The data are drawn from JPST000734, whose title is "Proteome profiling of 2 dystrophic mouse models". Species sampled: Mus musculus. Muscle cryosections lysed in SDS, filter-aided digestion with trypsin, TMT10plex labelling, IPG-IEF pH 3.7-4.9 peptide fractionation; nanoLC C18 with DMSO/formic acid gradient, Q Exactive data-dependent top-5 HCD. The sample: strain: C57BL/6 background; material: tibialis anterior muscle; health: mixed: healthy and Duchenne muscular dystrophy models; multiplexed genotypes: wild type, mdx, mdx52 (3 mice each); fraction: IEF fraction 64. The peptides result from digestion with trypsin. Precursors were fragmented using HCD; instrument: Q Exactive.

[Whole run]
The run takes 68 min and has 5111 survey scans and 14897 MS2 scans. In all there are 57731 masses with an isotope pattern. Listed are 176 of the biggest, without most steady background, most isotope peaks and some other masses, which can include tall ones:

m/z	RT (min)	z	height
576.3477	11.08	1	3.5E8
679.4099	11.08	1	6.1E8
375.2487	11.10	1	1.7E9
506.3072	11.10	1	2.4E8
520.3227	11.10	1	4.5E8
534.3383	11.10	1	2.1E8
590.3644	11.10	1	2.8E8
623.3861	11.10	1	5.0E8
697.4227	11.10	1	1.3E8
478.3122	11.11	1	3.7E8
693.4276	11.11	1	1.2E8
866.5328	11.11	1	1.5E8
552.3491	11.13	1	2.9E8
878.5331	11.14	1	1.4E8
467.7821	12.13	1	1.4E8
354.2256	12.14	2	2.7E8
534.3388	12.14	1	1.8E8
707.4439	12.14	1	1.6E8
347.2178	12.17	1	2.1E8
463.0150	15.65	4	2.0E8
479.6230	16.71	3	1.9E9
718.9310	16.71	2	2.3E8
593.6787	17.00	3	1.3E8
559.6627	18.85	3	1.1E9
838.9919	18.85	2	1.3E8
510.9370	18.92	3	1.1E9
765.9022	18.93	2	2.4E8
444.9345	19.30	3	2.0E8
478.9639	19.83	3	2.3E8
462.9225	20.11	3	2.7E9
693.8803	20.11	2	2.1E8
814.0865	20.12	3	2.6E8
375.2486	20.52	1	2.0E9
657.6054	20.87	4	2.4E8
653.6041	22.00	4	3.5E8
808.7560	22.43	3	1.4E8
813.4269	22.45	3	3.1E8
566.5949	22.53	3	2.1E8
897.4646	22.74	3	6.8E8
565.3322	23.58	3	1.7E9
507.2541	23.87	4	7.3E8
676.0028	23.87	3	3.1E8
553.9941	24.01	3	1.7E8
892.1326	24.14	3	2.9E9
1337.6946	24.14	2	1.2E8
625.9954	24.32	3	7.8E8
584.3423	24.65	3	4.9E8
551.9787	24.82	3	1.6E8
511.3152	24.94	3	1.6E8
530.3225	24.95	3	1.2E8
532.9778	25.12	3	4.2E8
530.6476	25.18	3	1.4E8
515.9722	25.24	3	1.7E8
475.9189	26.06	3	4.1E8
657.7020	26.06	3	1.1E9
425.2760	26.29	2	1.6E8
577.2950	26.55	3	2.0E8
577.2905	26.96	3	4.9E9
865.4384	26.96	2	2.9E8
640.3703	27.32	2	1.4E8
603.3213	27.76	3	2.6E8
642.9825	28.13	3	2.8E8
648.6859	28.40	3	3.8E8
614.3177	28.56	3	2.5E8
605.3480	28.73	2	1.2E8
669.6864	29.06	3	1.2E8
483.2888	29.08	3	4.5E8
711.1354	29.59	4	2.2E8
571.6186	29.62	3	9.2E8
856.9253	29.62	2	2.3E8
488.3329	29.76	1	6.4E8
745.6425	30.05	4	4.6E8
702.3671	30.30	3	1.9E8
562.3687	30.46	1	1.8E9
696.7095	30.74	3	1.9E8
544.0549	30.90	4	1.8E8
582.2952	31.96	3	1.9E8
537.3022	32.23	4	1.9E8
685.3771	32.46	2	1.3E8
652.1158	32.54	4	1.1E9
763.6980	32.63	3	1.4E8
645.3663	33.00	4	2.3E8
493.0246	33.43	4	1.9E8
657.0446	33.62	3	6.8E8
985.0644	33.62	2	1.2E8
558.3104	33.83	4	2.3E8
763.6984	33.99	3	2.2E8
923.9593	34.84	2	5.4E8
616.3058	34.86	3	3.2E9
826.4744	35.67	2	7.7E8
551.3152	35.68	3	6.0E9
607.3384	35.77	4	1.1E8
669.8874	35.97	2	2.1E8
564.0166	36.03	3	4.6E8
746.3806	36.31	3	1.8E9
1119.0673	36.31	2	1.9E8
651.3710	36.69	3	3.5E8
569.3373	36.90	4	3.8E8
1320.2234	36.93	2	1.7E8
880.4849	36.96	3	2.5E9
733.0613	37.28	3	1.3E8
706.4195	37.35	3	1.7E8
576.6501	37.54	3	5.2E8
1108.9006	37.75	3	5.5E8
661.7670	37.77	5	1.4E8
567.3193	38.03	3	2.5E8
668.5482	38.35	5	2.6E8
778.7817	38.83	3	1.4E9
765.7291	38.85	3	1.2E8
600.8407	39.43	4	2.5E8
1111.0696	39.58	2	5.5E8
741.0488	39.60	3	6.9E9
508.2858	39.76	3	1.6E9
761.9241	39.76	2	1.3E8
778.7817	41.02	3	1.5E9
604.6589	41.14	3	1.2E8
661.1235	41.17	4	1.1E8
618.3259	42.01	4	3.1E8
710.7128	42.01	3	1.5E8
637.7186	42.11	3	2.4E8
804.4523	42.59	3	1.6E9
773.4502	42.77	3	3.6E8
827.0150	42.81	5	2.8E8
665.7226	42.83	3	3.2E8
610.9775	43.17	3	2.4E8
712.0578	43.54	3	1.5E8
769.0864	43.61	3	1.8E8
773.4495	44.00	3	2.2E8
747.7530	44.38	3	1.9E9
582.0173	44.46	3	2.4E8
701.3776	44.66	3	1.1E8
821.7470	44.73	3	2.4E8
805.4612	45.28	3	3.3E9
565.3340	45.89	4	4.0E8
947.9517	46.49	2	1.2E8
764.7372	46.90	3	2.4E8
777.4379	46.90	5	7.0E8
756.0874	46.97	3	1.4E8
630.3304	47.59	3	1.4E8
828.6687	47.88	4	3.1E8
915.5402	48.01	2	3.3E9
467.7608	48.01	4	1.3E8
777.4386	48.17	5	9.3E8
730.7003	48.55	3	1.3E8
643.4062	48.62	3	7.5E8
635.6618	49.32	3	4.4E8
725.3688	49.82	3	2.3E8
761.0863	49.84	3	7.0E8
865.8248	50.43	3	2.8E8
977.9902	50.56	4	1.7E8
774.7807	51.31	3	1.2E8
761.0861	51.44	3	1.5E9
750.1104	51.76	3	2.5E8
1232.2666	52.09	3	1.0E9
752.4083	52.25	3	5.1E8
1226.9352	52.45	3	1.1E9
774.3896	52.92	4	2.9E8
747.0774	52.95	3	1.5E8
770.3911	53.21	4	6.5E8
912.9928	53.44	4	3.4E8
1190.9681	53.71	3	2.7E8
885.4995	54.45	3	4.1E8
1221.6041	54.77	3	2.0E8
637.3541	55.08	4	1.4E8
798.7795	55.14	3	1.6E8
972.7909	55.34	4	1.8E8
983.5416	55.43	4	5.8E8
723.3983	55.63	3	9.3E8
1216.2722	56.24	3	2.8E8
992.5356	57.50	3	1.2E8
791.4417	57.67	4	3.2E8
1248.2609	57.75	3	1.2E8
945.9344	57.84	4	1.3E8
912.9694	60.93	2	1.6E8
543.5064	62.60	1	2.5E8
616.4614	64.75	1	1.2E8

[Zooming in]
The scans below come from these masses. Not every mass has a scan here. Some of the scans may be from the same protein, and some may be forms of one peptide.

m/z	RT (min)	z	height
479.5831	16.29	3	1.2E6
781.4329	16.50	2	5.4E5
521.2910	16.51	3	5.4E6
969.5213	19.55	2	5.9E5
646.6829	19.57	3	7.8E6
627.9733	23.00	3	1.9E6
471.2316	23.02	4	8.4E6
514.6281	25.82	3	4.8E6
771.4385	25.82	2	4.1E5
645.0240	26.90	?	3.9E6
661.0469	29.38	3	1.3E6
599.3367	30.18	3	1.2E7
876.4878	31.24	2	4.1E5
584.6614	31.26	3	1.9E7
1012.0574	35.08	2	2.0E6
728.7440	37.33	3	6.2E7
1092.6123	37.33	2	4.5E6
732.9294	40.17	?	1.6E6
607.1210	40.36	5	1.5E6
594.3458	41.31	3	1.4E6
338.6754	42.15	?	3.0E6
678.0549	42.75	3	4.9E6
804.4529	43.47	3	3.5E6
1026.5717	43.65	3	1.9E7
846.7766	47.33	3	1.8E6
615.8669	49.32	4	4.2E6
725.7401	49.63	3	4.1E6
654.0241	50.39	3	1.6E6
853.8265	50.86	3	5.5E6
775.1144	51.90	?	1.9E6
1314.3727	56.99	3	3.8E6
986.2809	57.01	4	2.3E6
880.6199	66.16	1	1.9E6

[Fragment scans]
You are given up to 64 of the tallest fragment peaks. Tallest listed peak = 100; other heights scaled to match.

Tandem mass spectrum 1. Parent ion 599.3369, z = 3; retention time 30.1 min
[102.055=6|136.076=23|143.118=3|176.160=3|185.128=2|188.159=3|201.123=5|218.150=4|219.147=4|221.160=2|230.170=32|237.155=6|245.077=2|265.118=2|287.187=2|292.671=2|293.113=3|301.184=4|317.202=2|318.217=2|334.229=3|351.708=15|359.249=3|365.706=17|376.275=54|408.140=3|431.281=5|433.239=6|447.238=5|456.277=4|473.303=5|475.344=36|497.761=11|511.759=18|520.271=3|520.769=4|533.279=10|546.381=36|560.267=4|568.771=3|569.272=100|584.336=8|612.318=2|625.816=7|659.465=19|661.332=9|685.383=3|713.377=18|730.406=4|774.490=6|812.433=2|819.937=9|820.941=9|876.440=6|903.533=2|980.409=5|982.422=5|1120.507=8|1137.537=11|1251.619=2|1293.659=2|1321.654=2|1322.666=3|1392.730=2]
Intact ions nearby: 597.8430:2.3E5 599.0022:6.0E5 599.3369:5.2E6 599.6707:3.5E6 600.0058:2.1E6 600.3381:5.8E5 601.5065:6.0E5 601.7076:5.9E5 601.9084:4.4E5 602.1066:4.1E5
Annotated peaks: 569.272 -> b7++; 376.275 -> y1; 546.381 -> y3; 475.344 -> y2; 230.170 -> cleaved tag; 136.076 -> imm(Y); 659.465 -> y4; 511.759 -> b6++; 713.377 -> b4-NH3; 365.706 -> b4++; 1137.537 -> b7; 661.332 -> b9++; 584.336 -> b3-NH3; 1120.507 -> b7-NH3; 625.816 -> b8++; 876.440 -> b5-NH3; 102.055 -> imm(E); 237.155 -> b2++; 774.490 -> y5; 447.238 -> b5++; 473.303 -> b2; 301.184 -> b3++; 560.267 -> b7-H2O++; 456.277 -> b2-NH3; 730.406 -> b4; 293.113 -> int. EY; 1322.666 -> b9 isotope; 408.140 -> int. YED; 359.249 -> y1-NH3; 265.118 -> int. EY-CO; 317.202 -> b1; 903.533 -> y6; 1293.659 -> a9; 1321.654 -> b9; 185.128 -> int. IA; 292.671 -> b3-NH3++; 245.077 -> int. ED
Hits: {"(+229.16)-SRQEYEDIAVK(+229.16)": "99%"}
From: UDP-N-acetylglucosamine--peptide N-acetylglucosaminyltransferase 110 kDa subunit (Ogt, Q8CGY8)

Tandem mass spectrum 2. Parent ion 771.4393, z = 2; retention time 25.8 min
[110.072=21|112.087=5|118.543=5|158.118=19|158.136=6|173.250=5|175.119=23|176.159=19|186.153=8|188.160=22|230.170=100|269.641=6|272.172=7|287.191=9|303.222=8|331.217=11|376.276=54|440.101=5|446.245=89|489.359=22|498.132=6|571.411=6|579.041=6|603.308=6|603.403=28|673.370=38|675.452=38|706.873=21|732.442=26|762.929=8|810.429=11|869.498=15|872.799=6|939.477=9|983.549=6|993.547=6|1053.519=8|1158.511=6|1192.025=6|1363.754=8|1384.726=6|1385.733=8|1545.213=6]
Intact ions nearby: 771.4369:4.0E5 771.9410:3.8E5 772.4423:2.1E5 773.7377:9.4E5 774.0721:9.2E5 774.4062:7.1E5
Annotated peaks: 230.170 -> cleaved tag; 446.245 -> b2; 376.276 -> y1; 673.370 -> b4; 603.403 -> y3; 732.442 -> y4; 489.359 -> y2; 110.072 -> imm(H); 869.498 -> y5; 810.429 -> b5; 331.217 -> b1; 939.477 -> b6; 762.929 -> precursor-NH3++; 1053.519 -> b7; 303.222 -> a1; 983.549 -> y6
Hits: {"(+229.16)-TDLNHENLK(+229.16)": "99%"}
From: Creatine kinase M-type (Ckm, P07310)

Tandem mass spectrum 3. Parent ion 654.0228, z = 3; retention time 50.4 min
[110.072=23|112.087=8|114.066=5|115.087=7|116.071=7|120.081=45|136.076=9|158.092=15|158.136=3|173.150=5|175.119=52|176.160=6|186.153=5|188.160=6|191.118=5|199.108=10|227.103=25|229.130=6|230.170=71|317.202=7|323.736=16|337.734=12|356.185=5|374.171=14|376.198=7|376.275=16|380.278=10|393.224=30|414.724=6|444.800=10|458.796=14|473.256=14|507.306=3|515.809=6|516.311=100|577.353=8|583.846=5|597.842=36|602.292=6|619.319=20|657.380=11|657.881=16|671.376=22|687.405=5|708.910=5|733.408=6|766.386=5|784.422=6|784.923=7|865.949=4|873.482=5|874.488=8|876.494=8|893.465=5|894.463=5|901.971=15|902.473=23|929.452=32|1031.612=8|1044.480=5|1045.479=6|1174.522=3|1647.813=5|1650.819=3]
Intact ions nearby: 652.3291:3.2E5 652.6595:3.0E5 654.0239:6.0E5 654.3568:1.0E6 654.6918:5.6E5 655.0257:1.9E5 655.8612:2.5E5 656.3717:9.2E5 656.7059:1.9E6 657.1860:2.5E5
Annotated peaks: 516.311 -> b5++; 230.170 -> cleaved tag; 175.119 -> y1; 120.081 -> imm(F); 597.842 -> b6++; 929.452 -> y7; 393.224 -> y3; 227.103 -> int. PE; 671.376 -> b7++; 619.319 -> y5; 158.092 -> y1-NH3; 374.171 -> int. FPE; 458.796 -> b4++; 337.734 -> b2++; 199.108 -> int. PE-CO; 136.076 -> imm(Y); 1031.612 -> b5; 112.087 -> imm(R-NH3); 784.923 -> b9++ isotope; 376.198 -> y3-NH3; 317.202 -> b1; 229.130 -> y2-NH3; 784.422 -> b9++; 1045.479 -> y8 isotope; 602.292 -> y5-NH3; 1044.480 -> y8; 766.386 -> y6; 507.306 -> b5-H2O++
Hits: {"(+229.16)-SK(+229.16)IEDYFPEFAR": "99%"}
From: Guanine nucleotide-binding protein G(s) subunit alpha isoforms XLas (Gnas, Q6R0H7)

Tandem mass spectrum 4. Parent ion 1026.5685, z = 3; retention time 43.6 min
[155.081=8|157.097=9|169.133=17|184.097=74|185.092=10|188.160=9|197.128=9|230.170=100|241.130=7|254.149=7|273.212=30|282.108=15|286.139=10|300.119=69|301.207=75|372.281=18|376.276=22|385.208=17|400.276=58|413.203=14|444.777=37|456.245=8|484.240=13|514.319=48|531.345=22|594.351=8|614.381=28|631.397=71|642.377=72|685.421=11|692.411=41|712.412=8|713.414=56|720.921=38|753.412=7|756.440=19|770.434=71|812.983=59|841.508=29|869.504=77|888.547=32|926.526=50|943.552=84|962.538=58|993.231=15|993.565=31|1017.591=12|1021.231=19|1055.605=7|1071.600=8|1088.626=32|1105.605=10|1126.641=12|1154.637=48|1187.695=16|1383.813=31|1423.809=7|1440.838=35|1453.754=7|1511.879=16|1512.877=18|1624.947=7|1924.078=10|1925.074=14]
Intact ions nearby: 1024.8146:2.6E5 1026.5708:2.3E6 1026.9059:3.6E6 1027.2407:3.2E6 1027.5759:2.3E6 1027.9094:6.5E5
Annotated peaks: 230.170 -> cleaved tag; 869.504 -> b7; 301.207 -> b1; 642.377 -> b4; 631.397 -> y4; 770.434 -> b6; 300.119 -> int. PSD; 812.983 -> y14++; 400.276 -> b2; 962.538 -> y17++; 713.414 -> b5; 926.526 -> b8; 1154.637 -> b9; 514.319 -> b3; 692.411 -> y11++; 720.921 -> y12++; 444.777 -> y6++; 1440.838 -> y12; 1088.626 -> y8; 888.547 -> y6; 1383.813 -> y11; 273.212 -> a1; 841.508 -> a7; 614.381 -> a4; 376.276 -> y1; 756.440 -> y13++; 372.281 -> a2; 1512.877 -> y13 isotope; 385.208 -> int. VGK(+100.02); 169.133 -> int. PV-CO; 1511.879 -> y13; 1187.695 -> y9; 282.108 -> int. PSD-H2O; 413.203 -> int. K(+100.02)PS; 1925.074 -> y17 isotope; 484.240 -> int. PSDLA; 1017.591 -> y7; 1126.641 -> a9; 685.421 -> a5; 1924.078 -> y17; 286.139 -> int. GK(+100.02); 185.092 -> int. PS; 197.128 -> int. PV; 157.097 -> int. GV; 712.412 -> y12-NH3++; 594.351 -> y9++; 155.081 -> int. GP; 1071.600 -> y8-NH3; 1624.947 -> y14; 254.149 -> int. GPV; 753.412 -> b6-NH3; 1453.754 -> b12; 1423.809 -> y12-NH3
Hits: {"(+229.16)-AVNQAGVGK(+100.02)PSDLAGPVVAETRPGTK(+229.16)": "90%"}
From: Myomesin-1 (Myom1, Q62234)

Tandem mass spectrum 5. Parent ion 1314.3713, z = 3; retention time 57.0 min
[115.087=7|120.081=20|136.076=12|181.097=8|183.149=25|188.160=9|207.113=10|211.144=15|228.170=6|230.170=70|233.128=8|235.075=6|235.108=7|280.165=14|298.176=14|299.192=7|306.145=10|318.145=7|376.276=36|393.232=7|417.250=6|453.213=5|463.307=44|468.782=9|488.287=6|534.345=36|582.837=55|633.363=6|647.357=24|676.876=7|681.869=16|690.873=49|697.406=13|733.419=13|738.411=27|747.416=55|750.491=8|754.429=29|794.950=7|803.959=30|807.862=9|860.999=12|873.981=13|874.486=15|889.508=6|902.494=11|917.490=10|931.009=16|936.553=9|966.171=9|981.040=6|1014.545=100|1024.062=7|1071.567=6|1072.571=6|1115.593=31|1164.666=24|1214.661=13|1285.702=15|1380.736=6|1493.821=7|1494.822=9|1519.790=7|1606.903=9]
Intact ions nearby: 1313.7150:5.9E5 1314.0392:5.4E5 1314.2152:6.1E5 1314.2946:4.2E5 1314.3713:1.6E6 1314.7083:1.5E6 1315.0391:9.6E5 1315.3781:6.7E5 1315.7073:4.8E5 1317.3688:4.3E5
Annotated peaks: 1014.545 -> y7; 230.170 -> cleaved tag; 582.837 -> b6++; 747.416 -> b9++; 690.873 -> b8++; 463.307 -> y2; 534.345 -> y3; 376.276 -> y1; 1115.593 -> y8; 803.959 -> b10++; 754.429 -> y5; 738.411 -> b9-H2O++; 183.149 -> int. PL-CO; 647.357 -> b7++; 1164.666 -> b6; 120.081 -> imm(F); 681.869 -> b8-H2O++; 211.144 -> int. PL; 1285.702 -> y10; 298.176 -> int. PLS; 280.165 -> int. PLS-H2O; 1214.661 -> y9; 697.406 -> y4; 136.076 -> imm(Y); 306.145 -> int. SFA; 917.490 -> y6; 207.113 -> int. SF-CO; 1494.822 -> b9 isotope; 468.782 -> b4++; 936.553 -> b4; 1606.903 -> b10; 750.491 -> b2; 1493.821 -> b9; 1519.790 -> y12; 318.145 -> int. PYG; 393.232 -> b1; 794.950 -> b10-H2O++; 235.108 -> int. SF; 1380.736 -> b8; 235.075 -> int. SM(+15.99)
Hits: {"(+229.16)-YK(+229.16)GELDESLLRGGVSM(+15.99)PLSFAVTPYGYASK(+229.16) at M+2": "80%", "(+229.16)-YK(+229.16)GELDESLLRGGVSMP(+15.99)LSFAVTPYGYASK(+229.16) at M+2": "10%"}
The peaks do not settle the modification site.
From: Myomesin-1 (Myom1, Q62234)

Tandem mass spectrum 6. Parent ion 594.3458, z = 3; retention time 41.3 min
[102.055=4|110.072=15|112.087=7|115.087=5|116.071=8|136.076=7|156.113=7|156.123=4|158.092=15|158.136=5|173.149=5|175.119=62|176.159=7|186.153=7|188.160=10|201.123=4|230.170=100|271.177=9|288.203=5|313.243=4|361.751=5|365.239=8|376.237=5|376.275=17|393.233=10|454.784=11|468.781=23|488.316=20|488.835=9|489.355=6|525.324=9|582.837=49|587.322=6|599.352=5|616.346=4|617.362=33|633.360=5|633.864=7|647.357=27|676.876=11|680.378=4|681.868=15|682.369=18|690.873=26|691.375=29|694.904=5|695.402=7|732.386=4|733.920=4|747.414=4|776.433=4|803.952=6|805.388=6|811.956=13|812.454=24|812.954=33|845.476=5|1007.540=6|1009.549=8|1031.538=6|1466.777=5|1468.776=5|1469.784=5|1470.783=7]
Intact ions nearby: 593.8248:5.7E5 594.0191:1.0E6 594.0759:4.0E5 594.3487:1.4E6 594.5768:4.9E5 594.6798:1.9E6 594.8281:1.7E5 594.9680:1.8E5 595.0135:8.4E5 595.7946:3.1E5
Annotated peaks: 230.170 -> cleaved tag; 175.119 -> y1; 582.837 -> b6++; 617.362 -> y5; 691.375 -> b8++ isotope; 647.357 -> b7++; 690.873 -> b8++; 468.781 -> b4++; 488.316 -> y4; 682.369 -> b8-H2O++ isotope; 681.868 -> b8-H2O++; 158.092 -> y1-NH3; 393.233 -> b1; 271.177 -> y2-NH3; 525.324 -> b5++; 365.239 -> a1; 136.076 -> imm(Y); 112.087 -> imm(R-NH3); 695.402 -> y10++ isotope; 803.952 -> b10++; 1031.538 -> y9; 845.476 -> y7; 694.904 -> y10++; 288.203 -> y2; 599.352 -> y5-H2O; 732.386 -> y6; 201.123 -> int. SL; 747.414 -> b9++; 102.055 -> imm(E)
Hits: {"(+229.16)-YK(+229.16)GELDESLLR": "99%"}
From: Myomesin-1 (Myom1, Q62234)

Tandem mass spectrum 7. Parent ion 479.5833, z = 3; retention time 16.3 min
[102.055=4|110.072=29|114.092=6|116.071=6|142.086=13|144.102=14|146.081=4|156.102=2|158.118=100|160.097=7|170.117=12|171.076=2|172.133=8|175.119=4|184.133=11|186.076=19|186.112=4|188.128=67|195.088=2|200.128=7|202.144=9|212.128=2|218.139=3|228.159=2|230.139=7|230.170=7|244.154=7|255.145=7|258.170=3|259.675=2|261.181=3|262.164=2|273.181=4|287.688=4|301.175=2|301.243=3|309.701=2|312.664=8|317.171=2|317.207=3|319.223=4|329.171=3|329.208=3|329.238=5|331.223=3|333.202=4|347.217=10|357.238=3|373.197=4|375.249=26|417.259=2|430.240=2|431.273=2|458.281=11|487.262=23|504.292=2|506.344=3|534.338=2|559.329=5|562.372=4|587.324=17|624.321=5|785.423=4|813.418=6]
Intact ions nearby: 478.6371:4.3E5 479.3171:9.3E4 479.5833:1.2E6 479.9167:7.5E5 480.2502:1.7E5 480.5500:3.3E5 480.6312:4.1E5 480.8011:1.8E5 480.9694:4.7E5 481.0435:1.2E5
Annotated peaks: 110.072 -> imm(H); 487.262 -> y5; 587.324 -> b3; 458.281 -> b2; 312.664 -> y6++; 255.145 -> y2-NH3; 230.170 -> cleaved tag; 813.418 -> b5; 329.238 -> b1; 559.329 -> a3; 624.321 -> y6; 102.055 -> imm(E); 175.119 -> y1; 785.423 -> a5; 301.243 -> a1; 430.240 -> y4
Hits: {"(+229.16)-VEEPEHGASPR": "99%"}
From: Uncharacterized protein FAM241A (Fam241a, Q9CZL2)

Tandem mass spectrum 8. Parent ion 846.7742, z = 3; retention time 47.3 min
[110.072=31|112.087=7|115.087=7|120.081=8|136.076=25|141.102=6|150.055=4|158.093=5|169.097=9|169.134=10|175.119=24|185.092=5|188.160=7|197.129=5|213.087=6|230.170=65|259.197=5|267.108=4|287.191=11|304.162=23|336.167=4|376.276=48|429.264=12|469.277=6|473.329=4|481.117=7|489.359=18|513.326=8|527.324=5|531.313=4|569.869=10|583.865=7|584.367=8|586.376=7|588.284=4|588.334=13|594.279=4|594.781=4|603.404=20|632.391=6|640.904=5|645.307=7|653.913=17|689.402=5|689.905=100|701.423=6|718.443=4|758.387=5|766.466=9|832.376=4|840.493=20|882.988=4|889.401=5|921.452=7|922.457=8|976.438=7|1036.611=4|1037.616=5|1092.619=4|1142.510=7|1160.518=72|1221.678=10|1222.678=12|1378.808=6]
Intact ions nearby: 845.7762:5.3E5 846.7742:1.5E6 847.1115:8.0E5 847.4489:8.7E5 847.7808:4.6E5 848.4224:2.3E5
Annotated peaks: 689.905 -> b11++; 1160.518 -> y12; 230.170 -> cleaved tag; 175.119 -> y1; 304.162 -> y2; 840.493 -> b6-NH3; 588.334 -> b4; 429.264 -> b6++; 287.191 -> b1; 169.134 -> int. PV-CO; 584.367 -> b9++ isotope; 120.081 -> imm(F); 1142.510 -> y12-H2O; 976.438 -> y10; 583.865 -> b9++; 112.087 -> imm(R-NH3); 213.087 -> int. PD; 469.277 -> b7-NH3++; 1378.808 -> b11; 701.423 -> b5; 632.391 -> b10++; 197.129 -> int. PV; 527.324 -> b8++; 158.093 -> y1-NH3; 889.401 -> y9; 185.092 -> int. PS; 1037.616 -> b8-NH3 isotope; 259.197 -> a1; 1036.611 -> b8-NH3; 832.376 -> y8; 531.313 -> b3
Hits: {"(+229.16)-GPFGLRPVLPDPSSGGPSASEER": "99%"}
From: Protein Dok-7 (Dok7, Q18PE0)

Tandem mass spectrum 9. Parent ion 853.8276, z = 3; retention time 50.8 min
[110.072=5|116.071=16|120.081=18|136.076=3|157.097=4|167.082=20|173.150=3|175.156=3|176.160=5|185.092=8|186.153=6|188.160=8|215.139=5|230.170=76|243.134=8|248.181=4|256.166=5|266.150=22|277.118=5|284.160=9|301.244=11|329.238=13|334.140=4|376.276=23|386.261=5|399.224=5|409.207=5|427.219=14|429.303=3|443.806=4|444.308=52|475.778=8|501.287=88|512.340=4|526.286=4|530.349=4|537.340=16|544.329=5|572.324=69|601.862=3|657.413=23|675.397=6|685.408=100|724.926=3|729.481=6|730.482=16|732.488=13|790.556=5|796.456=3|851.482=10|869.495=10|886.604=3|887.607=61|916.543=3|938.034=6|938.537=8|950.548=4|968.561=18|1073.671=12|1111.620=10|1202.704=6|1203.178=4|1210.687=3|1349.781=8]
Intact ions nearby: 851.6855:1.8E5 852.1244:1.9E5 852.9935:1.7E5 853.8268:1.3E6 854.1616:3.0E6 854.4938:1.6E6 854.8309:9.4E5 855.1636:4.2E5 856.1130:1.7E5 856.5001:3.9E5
Annotated peaks: 685.408 -> b5; 501.287 -> b3; 230.170 -> cleaved tag; 572.324 -> b4; 887.607 -> y4; 444.308 -> y4++; 376.276 -> y1; 657.413 -> a5; 266.150 -> int. PSV-H2O; 167.082 -> int. PS-H2O; 120.081 -> imm(F); 968.561 -> b8; 537.340 -> y6++; 427.219 -> int. PSVE(+14.02); 329.238 -> b1; 1073.671 -> y6; 301.244 -> a1; 869.495 -> b7; 1111.620 -> b9; 851.482 -> b7-H2O; 284.160 -> int. PSV; 938.537 -> y13++ isotope; 243.134 -> int. VE(+14.02); 1349.781 -> y8; 185.092 -> int. PS; 1202.704 -> y7; 938.034 -> y13++; 675.397 -> y8++; 544.329 -> a4; 215.139 -> int. VE(+14.02)-CO; 277.118 -> int. FE; 790.556 -> y3; 386.261 -> b2; 526.286 -> int. PSVE(+14.02)V; 157.097 -> int. PS-CO; 950.548 -> b8-H2O; 334.140 -> int. FEG; 512.340 -> int. PGK(+229.16); 724.926 -> y9++; 1210.687 -> b10; 601.862 -> y7++; 796.456 -> y10++
Hits: {"(+229.16)-VGDAIPSVE(+14.02)VFEGEPGK(+229.16)K(+229.16)": "90%"}
From: Peroxiredoxin-5, mitochondrial (Prdx5, P99029)

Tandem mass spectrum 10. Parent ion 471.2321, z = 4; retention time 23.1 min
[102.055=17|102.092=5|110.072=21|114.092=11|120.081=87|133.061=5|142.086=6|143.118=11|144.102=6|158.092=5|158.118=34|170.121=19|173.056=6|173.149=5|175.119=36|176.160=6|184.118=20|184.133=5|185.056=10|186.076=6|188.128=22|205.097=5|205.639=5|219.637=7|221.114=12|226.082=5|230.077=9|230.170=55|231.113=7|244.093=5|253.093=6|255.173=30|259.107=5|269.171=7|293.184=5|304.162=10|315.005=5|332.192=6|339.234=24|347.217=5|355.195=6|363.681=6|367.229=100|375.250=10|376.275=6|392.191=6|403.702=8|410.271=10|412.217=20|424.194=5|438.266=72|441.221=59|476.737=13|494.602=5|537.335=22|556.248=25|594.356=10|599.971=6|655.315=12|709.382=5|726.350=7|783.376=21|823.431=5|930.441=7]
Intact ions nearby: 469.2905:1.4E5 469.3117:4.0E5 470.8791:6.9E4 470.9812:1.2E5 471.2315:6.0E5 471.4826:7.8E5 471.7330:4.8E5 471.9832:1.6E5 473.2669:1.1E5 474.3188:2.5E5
Annotated peaks: 367.229 -> b1; 120.081 -> imm(F); 438.266 -> b2; 441.221 -> y3; 230.170 -> cleaved tag; 175.119 -> y1; 556.248 -> y4; 339.234 -> a1; 537.335 -> b3; 783.376 -> y7; 110.072 -> imm(H); 184.118 -> b1++; 412.217 -> b6++; 102.055 -> imm(E); 476.737 -> b7++; 221.114 -> y3++; 655.315 -> y5; 594.356 -> b4; 304.162 -> y2; 410.271 -> a2; 230.077 -> int. N(+0.98)N; 403.702 -> b6-NH3++; 219.637 -> b2++; 930.441 -> y8; 269.171 -> b3++; 726.350 -> y6; 392.191 -> y7++; 363.681 -> y6++; 253.093 -> int. DH; 355.195 -> b5++; 173.056 -> int. GN(+0.98); 205.097 -> int. FG; 244.093 -> int. NE; 226.082 -> int. NE-H2O; 823.431 -> b6; 424.194 -> y3-NH3; 709.382 -> b5; 158.092 -> y1-NH3
Hits: {"(+229.16)-HAVGN(+0.98)NEFGAVDHER": "95%"}
From: [Pyruvate dehydrogenase [acetyl-transferring]]-phosphatase 1, mitochondrial (Pdp1, Q3UV70)

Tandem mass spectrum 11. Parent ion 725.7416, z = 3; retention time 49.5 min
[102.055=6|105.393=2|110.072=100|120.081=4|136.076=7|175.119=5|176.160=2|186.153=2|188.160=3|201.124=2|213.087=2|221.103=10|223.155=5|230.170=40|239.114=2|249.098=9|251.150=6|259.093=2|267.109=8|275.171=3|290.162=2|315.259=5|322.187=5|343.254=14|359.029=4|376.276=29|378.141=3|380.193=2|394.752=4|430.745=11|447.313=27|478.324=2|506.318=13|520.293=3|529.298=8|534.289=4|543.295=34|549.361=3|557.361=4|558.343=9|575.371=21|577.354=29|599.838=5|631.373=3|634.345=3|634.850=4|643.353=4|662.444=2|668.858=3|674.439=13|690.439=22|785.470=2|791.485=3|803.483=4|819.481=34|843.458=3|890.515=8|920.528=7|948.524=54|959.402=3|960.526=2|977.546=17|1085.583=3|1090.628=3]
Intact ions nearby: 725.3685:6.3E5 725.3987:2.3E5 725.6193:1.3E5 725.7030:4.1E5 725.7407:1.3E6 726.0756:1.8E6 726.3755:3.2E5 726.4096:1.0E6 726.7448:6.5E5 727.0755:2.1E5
Annotated peaks: 110.072 -> imm(H); 948.524 -> b6; 230.170 -> cleaved tag; 543.295 -> b7++; 819.481 -> b5; 577.354 -> b3; 376.276 -> y1; 447.313 -> y2; 690.439 -> b4; 575.371 -> y3; 977.546 -> y7; 343.254 -> b1; 674.439 -> y4; 506.318 -> b2; 249.098 -> int. EH-H2O; 558.343 -> y3-NH3; 890.515 -> y6; 267.109 -> int. EH; 920.528 -> a6; 136.076 -> imm(Y); 102.055 -> imm(E); 251.150 -> int. HL; 315.259 -> a1; 223.155 -> int. HL-CO; 599.838 -> b8++; 634.850 -> b9-H2O++ isotope; 643.353 -> b9++; 557.361 -> y3-H2O; 534.289 -> b7-H2O++; 803.483 -> y5; 1090.628 -> y8; 791.485 -> a5; 634.345 -> b9-H2O++; 549.361 -> a3; 1085.583 -> b7; 239.114 -> int. EH-CO; 662.444 -> a4; 201.124 -> int. LS; 785.470 -> y5-H2O; 259.093 -> int. EE; 960.526 -> y7-NH3; 478.324 -> a2; 380.193 -> int. EHL
Hits: {"(+229.16)-LYALEEHLSSEVQAK(+229.16)": "99%"}
From: Rho-associated protein kinase 2 (Rock2, P70336)

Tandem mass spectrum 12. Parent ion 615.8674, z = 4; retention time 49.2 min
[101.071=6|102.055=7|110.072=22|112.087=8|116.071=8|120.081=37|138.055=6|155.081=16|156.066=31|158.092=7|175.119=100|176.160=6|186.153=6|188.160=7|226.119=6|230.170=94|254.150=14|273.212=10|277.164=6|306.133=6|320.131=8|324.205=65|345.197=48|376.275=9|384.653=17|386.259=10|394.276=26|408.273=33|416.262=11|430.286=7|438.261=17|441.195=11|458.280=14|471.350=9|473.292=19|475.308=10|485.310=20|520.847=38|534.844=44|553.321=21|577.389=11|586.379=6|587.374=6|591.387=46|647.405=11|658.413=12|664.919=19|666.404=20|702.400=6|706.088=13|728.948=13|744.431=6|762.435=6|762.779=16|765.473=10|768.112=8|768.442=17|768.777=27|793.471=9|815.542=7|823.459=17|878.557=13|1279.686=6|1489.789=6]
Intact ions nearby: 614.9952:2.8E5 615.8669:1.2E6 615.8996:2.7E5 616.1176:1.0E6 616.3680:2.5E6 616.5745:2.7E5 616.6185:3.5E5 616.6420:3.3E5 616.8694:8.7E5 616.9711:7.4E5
Annotated peaks: 175.119 -> y1; 230.170 -> cleaved tag; 324.205 -> y3++; 345.197 -> b1; 591.387 -> b7++; 534.844 -> b6++; 120.081 -> imm(F); 408.273 -> b3++; 485.310 -> b5++; 473.292 -> int. DK(+229.16); 664.919 -> b8++; 823.459 -> y12++; 438.261 -> y5++; 762.779 -> b14+++; 155.081 -> int. PG; 254.150 -> int. PGV; 458.280 -> b2; 706.088 -> y14+++; 728.948 -> b9++; 647.405 -> y3; 793.471 -> b10++; 471.350 -> int. LK(+229.16); 112.087 -> imm(R-NH3); 815.542 -> b3; 430.286 -> a2; 158.092 -> y1-NH3; 102.055 -> imm(E); 101.071 -> imm(Q); 586.379 -> int. LDK(+229.16); 762.435 -> y4; 1279.686 -> y8
Hits: {"(+229.16)-DLK(+229.16)PGVLFQELDK(+229.16)DR": "99%"}
From: Ubiquitin-protein ligase E3B (Ube3b, Q9ES34)

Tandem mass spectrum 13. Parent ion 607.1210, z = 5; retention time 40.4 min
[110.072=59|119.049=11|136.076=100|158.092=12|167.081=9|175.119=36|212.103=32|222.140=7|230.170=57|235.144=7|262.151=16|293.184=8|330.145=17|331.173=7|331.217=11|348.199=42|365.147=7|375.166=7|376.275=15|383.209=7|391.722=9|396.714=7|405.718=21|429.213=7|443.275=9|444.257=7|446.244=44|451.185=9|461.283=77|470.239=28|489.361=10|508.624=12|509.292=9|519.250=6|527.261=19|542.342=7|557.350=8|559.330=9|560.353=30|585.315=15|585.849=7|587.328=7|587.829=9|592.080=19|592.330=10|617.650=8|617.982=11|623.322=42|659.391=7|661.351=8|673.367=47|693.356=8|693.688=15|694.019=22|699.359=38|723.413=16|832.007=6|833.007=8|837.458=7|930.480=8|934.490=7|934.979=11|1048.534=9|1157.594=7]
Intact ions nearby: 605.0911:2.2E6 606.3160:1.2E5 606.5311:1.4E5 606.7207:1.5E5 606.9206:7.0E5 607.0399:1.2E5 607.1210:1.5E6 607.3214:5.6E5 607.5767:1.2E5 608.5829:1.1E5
Annotated peaks: 136.076 -> imm(Y); 110.072 -> imm(H); 230.170 -> cleaved tag; 673.367 -> b4; 446.244 -> b2; 623.322 -> b13+++; 699.359 -> b15+++; 175.119 -> y1; 212.103 -> int. PN; 470.239 -> b6++; 405.718 -> b5++; 527.261 -> b7++; 262.151 -> y2; 508.624 -> b9+++; 158.092 -> y1-NH3; 331.217 -> b1; 1048.534 -> b15++; 559.330 -> b3; 444.257 -> y4-H2O; 375.166 -> int. PNY; 331.173 -> y3-H2O; 396.714 -> b5-H2O++
Hits: {"(+229.16)-TDLNHENLK(+229.16)GGDDLDPNYVLSSR at M+1": "90%"}
From: Creatine kinase M-type (Ckm, P07310)

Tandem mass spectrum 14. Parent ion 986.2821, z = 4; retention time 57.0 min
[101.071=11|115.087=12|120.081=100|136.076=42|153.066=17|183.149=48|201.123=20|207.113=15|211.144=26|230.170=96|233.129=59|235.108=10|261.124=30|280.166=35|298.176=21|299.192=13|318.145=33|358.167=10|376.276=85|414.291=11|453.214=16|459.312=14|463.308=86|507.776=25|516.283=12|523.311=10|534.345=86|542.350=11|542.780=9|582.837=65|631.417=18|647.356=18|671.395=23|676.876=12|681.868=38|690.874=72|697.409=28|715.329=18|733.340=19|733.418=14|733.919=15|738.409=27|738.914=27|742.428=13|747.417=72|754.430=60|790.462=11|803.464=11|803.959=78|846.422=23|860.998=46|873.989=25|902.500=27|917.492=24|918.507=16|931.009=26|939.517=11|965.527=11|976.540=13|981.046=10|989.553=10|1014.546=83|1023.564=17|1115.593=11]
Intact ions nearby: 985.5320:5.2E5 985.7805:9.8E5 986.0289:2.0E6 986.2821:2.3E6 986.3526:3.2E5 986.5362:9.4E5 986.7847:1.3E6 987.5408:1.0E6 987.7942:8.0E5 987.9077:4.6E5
Annotated peaks: 120.081 -> imm(F); 230.170 -> cleaved tag; 463.308 -> y2; 534.345 -> y3; 376.276 -> y1; 1014.546 -> y7; 803.959 -> b10++; 690.874 -> b8++; 747.417 -> b9++; 582.837 -> b6++; 754.430 -> y5; 233.129 -> int. PY-CO; 183.149 -> int. PL-CO; 136.076 -> imm(Y); 681.868 -> b8-H2O++; 280.166 -> int. PLS-H2O; 318.145 -> int. PYG; 261.124 -> int. PY; 697.409 -> y4; 738.914 -> b9-H2O++ isotope; 738.409 -> b9-H2O++; 211.144 -> int. PL; 507.776 -> y7++; 917.492 -> y6; 298.176 -> int. PLS; 201.123 -> int. SL; 647.356 -> b7++; 1023.564 -> b15-NH3++; 207.113 -> int. SF-CO; 516.283 -> int. PLSFA; 1115.593 -> y8; 235.108 -> int. SF
Hits: {"(+229.16)-YK(+229.16)GELDESLLRGGVSM(+15.99)PLSFAVTPYGYASK(+229.16) at M+3": "80%", "(+229.16)-YK(+229.16)GELDESLLRGGVSMP(+15.99)LSFAVTPYGYASK(+229.16) at M+3": "10%"}
The peaks do not settle the modification site.
From: Myomesin-1 (Myom1, Q62234)

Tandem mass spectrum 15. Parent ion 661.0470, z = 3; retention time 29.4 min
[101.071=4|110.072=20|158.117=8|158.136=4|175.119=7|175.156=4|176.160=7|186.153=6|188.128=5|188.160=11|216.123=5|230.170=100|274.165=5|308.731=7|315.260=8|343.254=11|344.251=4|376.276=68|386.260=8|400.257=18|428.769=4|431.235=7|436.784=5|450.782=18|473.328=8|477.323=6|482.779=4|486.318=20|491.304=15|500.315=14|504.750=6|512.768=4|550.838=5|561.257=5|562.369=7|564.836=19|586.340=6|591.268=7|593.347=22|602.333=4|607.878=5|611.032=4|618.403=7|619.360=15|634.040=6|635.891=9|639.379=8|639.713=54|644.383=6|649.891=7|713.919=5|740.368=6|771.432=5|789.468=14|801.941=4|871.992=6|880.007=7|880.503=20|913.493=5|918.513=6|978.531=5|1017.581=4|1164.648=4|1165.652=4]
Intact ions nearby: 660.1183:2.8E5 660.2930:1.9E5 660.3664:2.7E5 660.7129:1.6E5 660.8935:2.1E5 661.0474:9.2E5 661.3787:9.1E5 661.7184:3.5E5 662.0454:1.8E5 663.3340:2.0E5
Annotated peaks: 230.170 -> cleaved tag; 376.276 -> y1; 639.713 -> precursor-CH4SO+++; 619.360 -> y3; 491.304 -> y2; 789.468 -> y5; 918.513 -> y6; 482.779 -> b4++; 602.333 -> y3-NH3; 101.071 -> imm(Q); 1017.581 -> y7
Hits: {"(+229.16)-M(+15.99)K(+229.16)ETVEGLQDK(+229.16)": "99%"}
From: CAP-Gly domain-containing linker protein 2 (Clip2, Q9Z0H8)

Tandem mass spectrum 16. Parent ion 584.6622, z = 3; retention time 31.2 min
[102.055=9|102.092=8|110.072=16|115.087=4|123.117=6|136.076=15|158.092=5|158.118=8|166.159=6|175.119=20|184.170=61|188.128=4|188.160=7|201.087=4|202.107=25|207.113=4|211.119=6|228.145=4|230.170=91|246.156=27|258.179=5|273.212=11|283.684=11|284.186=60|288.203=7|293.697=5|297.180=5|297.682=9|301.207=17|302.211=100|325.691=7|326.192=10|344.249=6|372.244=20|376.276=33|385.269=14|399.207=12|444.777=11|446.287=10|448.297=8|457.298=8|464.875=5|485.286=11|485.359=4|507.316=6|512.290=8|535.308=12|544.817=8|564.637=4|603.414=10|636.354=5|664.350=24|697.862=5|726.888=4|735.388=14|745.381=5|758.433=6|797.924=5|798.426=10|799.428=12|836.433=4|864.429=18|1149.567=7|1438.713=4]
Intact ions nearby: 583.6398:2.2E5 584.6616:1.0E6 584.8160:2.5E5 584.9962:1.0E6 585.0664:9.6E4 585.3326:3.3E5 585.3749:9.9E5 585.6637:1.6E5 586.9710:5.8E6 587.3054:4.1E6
Annotated peaks: 302.211 -> y3++; 230.170 -> cleaved tag; 376.276 -> y1; 664.350 -> b4; 372.244 -> b2; 864.429 -> b6; 301.207 -> b1; 136.076 -> imm(Y); 735.388 -> b5; 535.308 -> b3; 273.212 -> a1; 444.777 -> y6++; 603.414 -> y3; 102.055 -> imm(E); 544.817 -> y8++; 1149.567 -> b9; 758.433 -> y5-NH3; 344.249 -> a2; 507.316 -> a3; 636.354 -> a4; 293.697 -> y3-NH3++; 258.179 -> y2-NH3++; 836.433 -> a6
Hits: {"(+229.16)-AAYEAELGDARK(+229.16)": "99%"}
From: Prelamin-A/C (Lmna, P48678)

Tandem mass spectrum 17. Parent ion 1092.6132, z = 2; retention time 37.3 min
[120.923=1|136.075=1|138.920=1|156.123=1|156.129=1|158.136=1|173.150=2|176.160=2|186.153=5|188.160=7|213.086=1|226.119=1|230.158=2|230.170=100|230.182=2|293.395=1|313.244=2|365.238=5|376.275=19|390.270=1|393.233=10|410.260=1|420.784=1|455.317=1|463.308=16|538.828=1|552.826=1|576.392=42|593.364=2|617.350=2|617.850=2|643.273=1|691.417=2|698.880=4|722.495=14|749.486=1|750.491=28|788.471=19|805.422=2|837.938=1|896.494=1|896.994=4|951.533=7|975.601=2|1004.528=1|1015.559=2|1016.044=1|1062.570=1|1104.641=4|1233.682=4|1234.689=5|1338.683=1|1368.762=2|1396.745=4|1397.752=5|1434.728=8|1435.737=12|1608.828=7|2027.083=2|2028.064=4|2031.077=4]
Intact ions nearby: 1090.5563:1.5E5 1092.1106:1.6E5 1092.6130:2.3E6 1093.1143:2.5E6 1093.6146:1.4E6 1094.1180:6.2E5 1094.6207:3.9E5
Annotated peaks: 230.170 -> cleaved tag; 576.392 -> y3; 750.491 -> b2; 788.471 -> y5; 376.275 -> y1; 463.308 -> y2; 722.495 -> a2; 1435.737 -> y10 isotope; 393.233 -> b1; 1434.728 -> y10; 951.533 -> y6; 1608.828 -> b9; 1234.689 -> b6 isotope; 365.238 -> a1; 1397.752 -> b7 isotope; 1104.641 -> b5; 1396.745 -> b7; 1233.682 -> b6; 698.880 -> b7++; 1368.762 -> a7; 691.417 -> y4; 617.850 -> b6++ isotope; 975.601 -> b4; 617.350 -> b6++; 896.494 -> y11++; 213.086 -> int. PD; 226.119 -> int. PQ; 455.317 -> int. K(+229.16)P; 1062.570 -> y7-H2O; 136.075 -> imm(Y)
Hits: {"(+229.16)-YK(+229.16)PQEEYPDLSK(+229.16)": "99%"}
From: Creatine kinase M-type (Ckm, P07310)

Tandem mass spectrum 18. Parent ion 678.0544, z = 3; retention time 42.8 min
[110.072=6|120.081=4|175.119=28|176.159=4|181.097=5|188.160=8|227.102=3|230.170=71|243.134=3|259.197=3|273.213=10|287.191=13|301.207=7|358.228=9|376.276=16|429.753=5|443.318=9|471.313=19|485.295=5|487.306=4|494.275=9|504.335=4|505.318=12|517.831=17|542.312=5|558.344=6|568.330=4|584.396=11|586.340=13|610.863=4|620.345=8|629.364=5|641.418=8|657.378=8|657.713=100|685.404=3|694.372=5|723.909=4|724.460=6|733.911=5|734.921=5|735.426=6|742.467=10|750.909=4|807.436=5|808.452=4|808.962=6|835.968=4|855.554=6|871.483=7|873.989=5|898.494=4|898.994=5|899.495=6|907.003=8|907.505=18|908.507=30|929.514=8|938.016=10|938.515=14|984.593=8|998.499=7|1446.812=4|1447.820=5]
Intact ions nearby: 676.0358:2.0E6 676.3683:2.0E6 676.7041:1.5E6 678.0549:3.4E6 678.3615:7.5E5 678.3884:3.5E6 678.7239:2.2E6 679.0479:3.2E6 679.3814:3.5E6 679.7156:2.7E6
Annotated peaks: 230.170 -> cleaved tag; 175.119 -> y1; 517.831 -> y6++; 287.191 -> b1; 586.340 -> b4; 929.514 -> b13++; 998.499 -> b8; 558.344 -> a4; 735.426 -> b10++ isotope; 734.921 -> b10++; 485.295 -> b3; 1447.820 -> y10 isotope; 808.452 -> b11++; 120.081 -> imm(F); 1446.812 -> y10; 610.863 -> y8++; 568.330 -> b4-H2O; 723.909 -> y10++; 259.197 -> a1
Hits: {"(+229.16)-GPTTPEADK(+229.16)IFLER": "95%"}
From: Glutamate dehydrogenase 1, mitochondrial (Glud1, P26443)
Probably mixed in: (+229.16)-AGLLGLLEEMRDEK(+229.16)/3 at m/z 678.06, with 358.228 -> b2; 376.276 -> y1; 471.313 -> b3; 505.318 -> y2; 584.396 -> b4; 620.345 -> y3; 641.418 -> b5

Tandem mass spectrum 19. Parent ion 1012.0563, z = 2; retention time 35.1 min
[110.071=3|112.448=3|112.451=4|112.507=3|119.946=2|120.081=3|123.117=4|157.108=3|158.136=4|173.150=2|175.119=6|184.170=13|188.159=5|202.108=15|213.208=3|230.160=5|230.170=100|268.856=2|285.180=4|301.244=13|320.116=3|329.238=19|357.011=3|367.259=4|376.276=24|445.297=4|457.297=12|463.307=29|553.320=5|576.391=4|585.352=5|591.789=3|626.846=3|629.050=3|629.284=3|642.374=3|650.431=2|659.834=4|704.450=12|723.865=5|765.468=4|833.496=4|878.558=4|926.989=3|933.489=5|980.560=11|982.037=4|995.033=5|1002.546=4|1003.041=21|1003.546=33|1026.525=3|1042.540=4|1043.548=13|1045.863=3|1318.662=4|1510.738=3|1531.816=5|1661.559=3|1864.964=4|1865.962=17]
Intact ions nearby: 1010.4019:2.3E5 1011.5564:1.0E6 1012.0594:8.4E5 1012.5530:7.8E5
Annotated peaks: 230.170 -> cleaved tag; 1003.546 -> precursor-NH3++ isotope; 463.307 -> y2; 376.276 -> y1; 1003.041 -> precursor-NH3++; 329.238 -> b1; 301.244 -> a1; 1043.548 -> b7 isotope; 457.297 -> b2; 704.450 -> y4; 980.560 -> y6; 723.865 -> b10++; 585.352 -> b3; 1042.540 -> b7; 1318.662 -> b9; 576.391 -> y3; 833.496 -> y5; 1002.546 -> precursor-H2O++; 659.834 -> b9++; 445.297 -> y2-H2O; 642.374 -> b4; 120.081 -> imm(F)
Hits: {"(+229.16)-VQQGERDFEQISK(+229.16) at M+1": "99%"}
From: Sorting nexin-2 (Snx2, Q9CWK8)

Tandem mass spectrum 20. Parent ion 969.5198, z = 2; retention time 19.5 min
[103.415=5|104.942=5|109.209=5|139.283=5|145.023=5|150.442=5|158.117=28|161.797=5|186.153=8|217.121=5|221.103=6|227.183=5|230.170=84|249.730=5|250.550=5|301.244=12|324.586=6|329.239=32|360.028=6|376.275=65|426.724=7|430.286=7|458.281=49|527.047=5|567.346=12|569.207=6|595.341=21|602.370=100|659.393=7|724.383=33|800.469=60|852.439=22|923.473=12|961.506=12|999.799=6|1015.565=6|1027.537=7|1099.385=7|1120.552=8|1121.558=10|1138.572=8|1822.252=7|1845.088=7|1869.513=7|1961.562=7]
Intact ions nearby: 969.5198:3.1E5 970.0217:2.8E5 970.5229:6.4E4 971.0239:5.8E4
Annotated peaks: 602.370 -> y3; 230.170 -> cleaved tag; 376.275 -> y1; 800.469 -> y5; 458.281 -> b2; 724.383 -> b4; 329.239 -> b1; 852.439 -> b5; 595.341 -> b3; 567.346 -> a3; 301.244 -> a1; 923.473 -> b6; 1121.558 -> b8-NH3; 1138.572 -> b8; 1120.552 -> b8-H2O; 430.286 -> a2; 1015.565 -> y7
Hits: {"(+229.16)-VEHEQASQPTPEK(+229.16)": "99%"}
From: Dystrobrevin alpha (Dtna, Q9D2N4)

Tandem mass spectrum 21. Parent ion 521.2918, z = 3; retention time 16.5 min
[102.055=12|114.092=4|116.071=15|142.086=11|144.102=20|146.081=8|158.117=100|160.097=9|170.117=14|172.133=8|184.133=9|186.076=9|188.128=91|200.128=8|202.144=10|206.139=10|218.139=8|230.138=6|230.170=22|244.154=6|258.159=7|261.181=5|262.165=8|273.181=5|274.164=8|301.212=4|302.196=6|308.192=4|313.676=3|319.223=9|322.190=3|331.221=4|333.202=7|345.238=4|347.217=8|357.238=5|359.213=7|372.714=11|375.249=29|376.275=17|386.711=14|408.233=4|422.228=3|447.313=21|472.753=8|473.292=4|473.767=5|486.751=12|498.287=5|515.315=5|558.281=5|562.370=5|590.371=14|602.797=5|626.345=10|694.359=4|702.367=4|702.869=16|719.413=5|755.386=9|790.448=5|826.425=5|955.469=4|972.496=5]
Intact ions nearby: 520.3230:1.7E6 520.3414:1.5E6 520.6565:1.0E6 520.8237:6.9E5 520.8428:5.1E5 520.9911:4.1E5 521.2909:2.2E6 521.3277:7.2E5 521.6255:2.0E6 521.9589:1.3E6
Annotated peaks: 230.170 -> cleaved tag; 447.313 -> y2; 376.275 -> y1; 590.371 -> y3; 386.711 -> b4++; 102.055 -> imm(E); 486.751 -> b6++; 626.345 -> b3-NH3; 755.386 -> b4-NH3; 359.213 -> b1; 258.159 -> b2++; 515.315 -> b2; 790.448 -> y5; 498.287 -> b2-NH3; 719.413 -> y4; 558.281 -> b7++; 972.496 -> b6; 826.425 -> b5-NH3; 331.221 -> a1; 955.469 -> b6-NH3; 313.676 -> b3-NH3++; 322.190 -> b3++; 422.228 -> b5++
Hits: {"(+229.16)-ERQEAEE(+14.02)AK(+229.16)": "90%"}
From: Moesin (Msn, P26041)

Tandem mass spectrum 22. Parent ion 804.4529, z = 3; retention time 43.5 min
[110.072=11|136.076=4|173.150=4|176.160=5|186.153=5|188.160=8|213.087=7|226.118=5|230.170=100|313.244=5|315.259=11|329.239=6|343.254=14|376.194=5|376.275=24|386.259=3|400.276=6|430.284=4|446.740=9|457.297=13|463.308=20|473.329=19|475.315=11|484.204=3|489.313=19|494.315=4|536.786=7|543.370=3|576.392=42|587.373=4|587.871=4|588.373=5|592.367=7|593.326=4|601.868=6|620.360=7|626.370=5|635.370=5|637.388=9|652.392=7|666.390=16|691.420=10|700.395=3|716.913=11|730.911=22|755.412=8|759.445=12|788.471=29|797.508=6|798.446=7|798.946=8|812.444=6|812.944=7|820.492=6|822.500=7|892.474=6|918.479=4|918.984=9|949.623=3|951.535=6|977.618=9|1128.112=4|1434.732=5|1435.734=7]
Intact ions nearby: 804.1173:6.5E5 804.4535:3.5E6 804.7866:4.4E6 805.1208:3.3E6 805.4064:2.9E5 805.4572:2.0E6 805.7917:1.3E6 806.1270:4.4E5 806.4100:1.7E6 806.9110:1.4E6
Against scan 17, this peptide measures about 227.13 Da heavier. Recurring here: that scan's y1, y2, y3, y4, y5, y6 and y10. Shifted by that mass, divided by the ion's charge: that scan's b1 to 620.360 (b3 here), b2 to 977.618 (b4 here), b6++ to 730.911 (b8++ here), b7++ to 812.444 (b9++ here).
Annotated peaks: 230.170 -> cleaved tag; 576.392 -> y3; 788.471 -> y5; 376.275 -> y1; 730.911 -> b8++; 463.308 -> y2; 489.313 -> b4++; 666.390 -> b7++; 343.254 -> b1; 457.297 -> b2; 315.259 -> a1; 691.420 -> y4; 977.618 -> b4; 918.984 -> b11++ isotope; 798.446 -> precursor-H2O+++; 213.087 -> int. PD; 812.944 -> b9++ isotope; 1435.734 -> y10 isotope; 592.367 -> a3; 620.360 -> b3; 601.868 -> b6++; 812.444 -> b9++; 951.535 -> y6; 226.118 -> int. PQ; 635.370 -> int. NYK(+229.16); 1434.732 -> y10; 918.479 -> b11++; 136.076 -> imm(Y); 484.204 -> int. PQEE; 949.623 -> a4
Hits: {"(+229.16)-LNYK(+229.16)PQEEYPDLSK(+229.16)": "99%"}
From: Creatine kinase M-type (Ckm, P07310)

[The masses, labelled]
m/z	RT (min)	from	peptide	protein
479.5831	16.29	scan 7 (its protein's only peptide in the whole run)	(+229.16)-VEEPEHGASPR	Fam241a (rests on one peptide)
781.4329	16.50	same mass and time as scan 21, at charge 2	(+229.16)-ERQEAEE(+14.02)AK(+229.16)	Msn
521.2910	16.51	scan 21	(+229.16)-ERQEAEE(+14.02)AK(+229.16)	Msn
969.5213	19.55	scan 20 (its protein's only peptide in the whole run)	(+229.16)-VEHEQASQPTPEK(+229.16)	Dtna (rests on one peptide)
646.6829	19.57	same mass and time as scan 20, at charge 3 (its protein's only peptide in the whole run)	(+229.16)-VEHEQASQPTPEK(+229.16)	Dtna (rests on one peptide)
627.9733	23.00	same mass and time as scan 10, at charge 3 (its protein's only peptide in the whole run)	(+229.16)-HAVGN(+0.98)NEFGAVDHER	Pdp1 (rests on one peptide)
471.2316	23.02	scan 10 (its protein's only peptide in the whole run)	(+229.16)-HAVGN(+0.98)NEFGAVDHER	Pdp1 (rests on one peptide)
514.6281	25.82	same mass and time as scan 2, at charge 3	(+229.16)-TDLNHENLK(+229.16)	Ckm
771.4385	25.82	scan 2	(+229.16)-TDLNHENLK(+229.16)	Ckm
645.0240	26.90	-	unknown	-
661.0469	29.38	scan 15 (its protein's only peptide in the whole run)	(+229.16)-M(+15.99)K(+229.16)ETVEGLQDK(+229.16)	Clip2 (rests on one peptide)
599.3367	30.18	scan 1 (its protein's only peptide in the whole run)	(+229.16)-SRQEYEDIAVK(+229.16)	Ogt (rests on one peptide)
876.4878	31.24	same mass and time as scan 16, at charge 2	(+229.16)-AAYEAELGDARK(+229.16)	Lmna
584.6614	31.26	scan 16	(+229.16)-AAYEAELGDARK(+229.16)	Lmna
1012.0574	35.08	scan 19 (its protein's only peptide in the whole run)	(+229.16)-VQQGERDFEQISK(+229.16) at M+1	Snx2 (rests on one peptide)
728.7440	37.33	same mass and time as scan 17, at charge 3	(+229.16)-YK(+229.16)PQEEYPDLSK(+229.16)	Ckm
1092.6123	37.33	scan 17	(+229.16)-YK(+229.16)PQEEYPDLSK(+229.16)	Ckm
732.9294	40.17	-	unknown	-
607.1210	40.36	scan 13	(+229.16)-TDLNHENLK(+229.16)GGDDLDPNYVLSSR at M+1	Ckm
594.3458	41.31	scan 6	(+229.16)-YK(+229.16)GELDESLLR	Myom1
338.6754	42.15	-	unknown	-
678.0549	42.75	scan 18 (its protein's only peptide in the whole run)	(+229.16)-GPTTPEADK(+229.16)IFLER	Glud1 (rests on one peptide)
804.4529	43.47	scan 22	(+229.16)-LNYK(+229.16)PQEEYPDLSK(+229.16)	Ckm
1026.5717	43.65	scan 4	(+229.16)-AVNQAGVGK(+100.02)PSDLAGPVVAETRPGTK(+229.16)	Myom1
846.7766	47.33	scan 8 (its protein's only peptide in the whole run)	(+229.16)-GPFGLRPVLPDPSSGGPSASEER	Dok7 (rests on one peptide)
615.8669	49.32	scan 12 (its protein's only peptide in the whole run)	(+229.16)-DLK(+229.16)PGVLFQELDK(+229.16)DR	Ube3b (rests on one peptide)
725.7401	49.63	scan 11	(+229.16)-LYALEEHLSSEVQAK(+229.16)	Rock2
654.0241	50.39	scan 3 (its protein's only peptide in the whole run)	(+229.16)-SK(+229.16)IEDYFPEFAR	Gnas (rests on one peptide)
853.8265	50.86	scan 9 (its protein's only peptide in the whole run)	(+229.16)-VGDAIPSVE(+14.02)VFEGEPGK(+229.16)K(+229.16)	Prdx5 (rests on one peptide)
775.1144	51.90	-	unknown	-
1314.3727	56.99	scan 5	(+229.16)-YK(+229.16)GELDESLLRGGVSM(+15.99)PLSFAVTPYGYASK(+229.16) at M+2 (site uncertain)	Myom1
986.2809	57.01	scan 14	(+229.16)-YK(+229.16)GELDESLLRGGVSM(+15.99)PLSFAVTPYGYASK(+229.16) at M+3 (site uncertain)	Myom1
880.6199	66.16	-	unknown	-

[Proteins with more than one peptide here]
- Scans 2, 13, 17 and 22: 4 peptides of Creatine kinase M-type (Ckm, P07310). These scans cover residues 12-25 and 108-130 of its 381 residues.
- Scans 4, 5, 6 and 14: 3 peptides of Myomesin-1 (Myom1, Q62234). These scans cover residues 353-382 and 1099-1124 of its 1667 residues.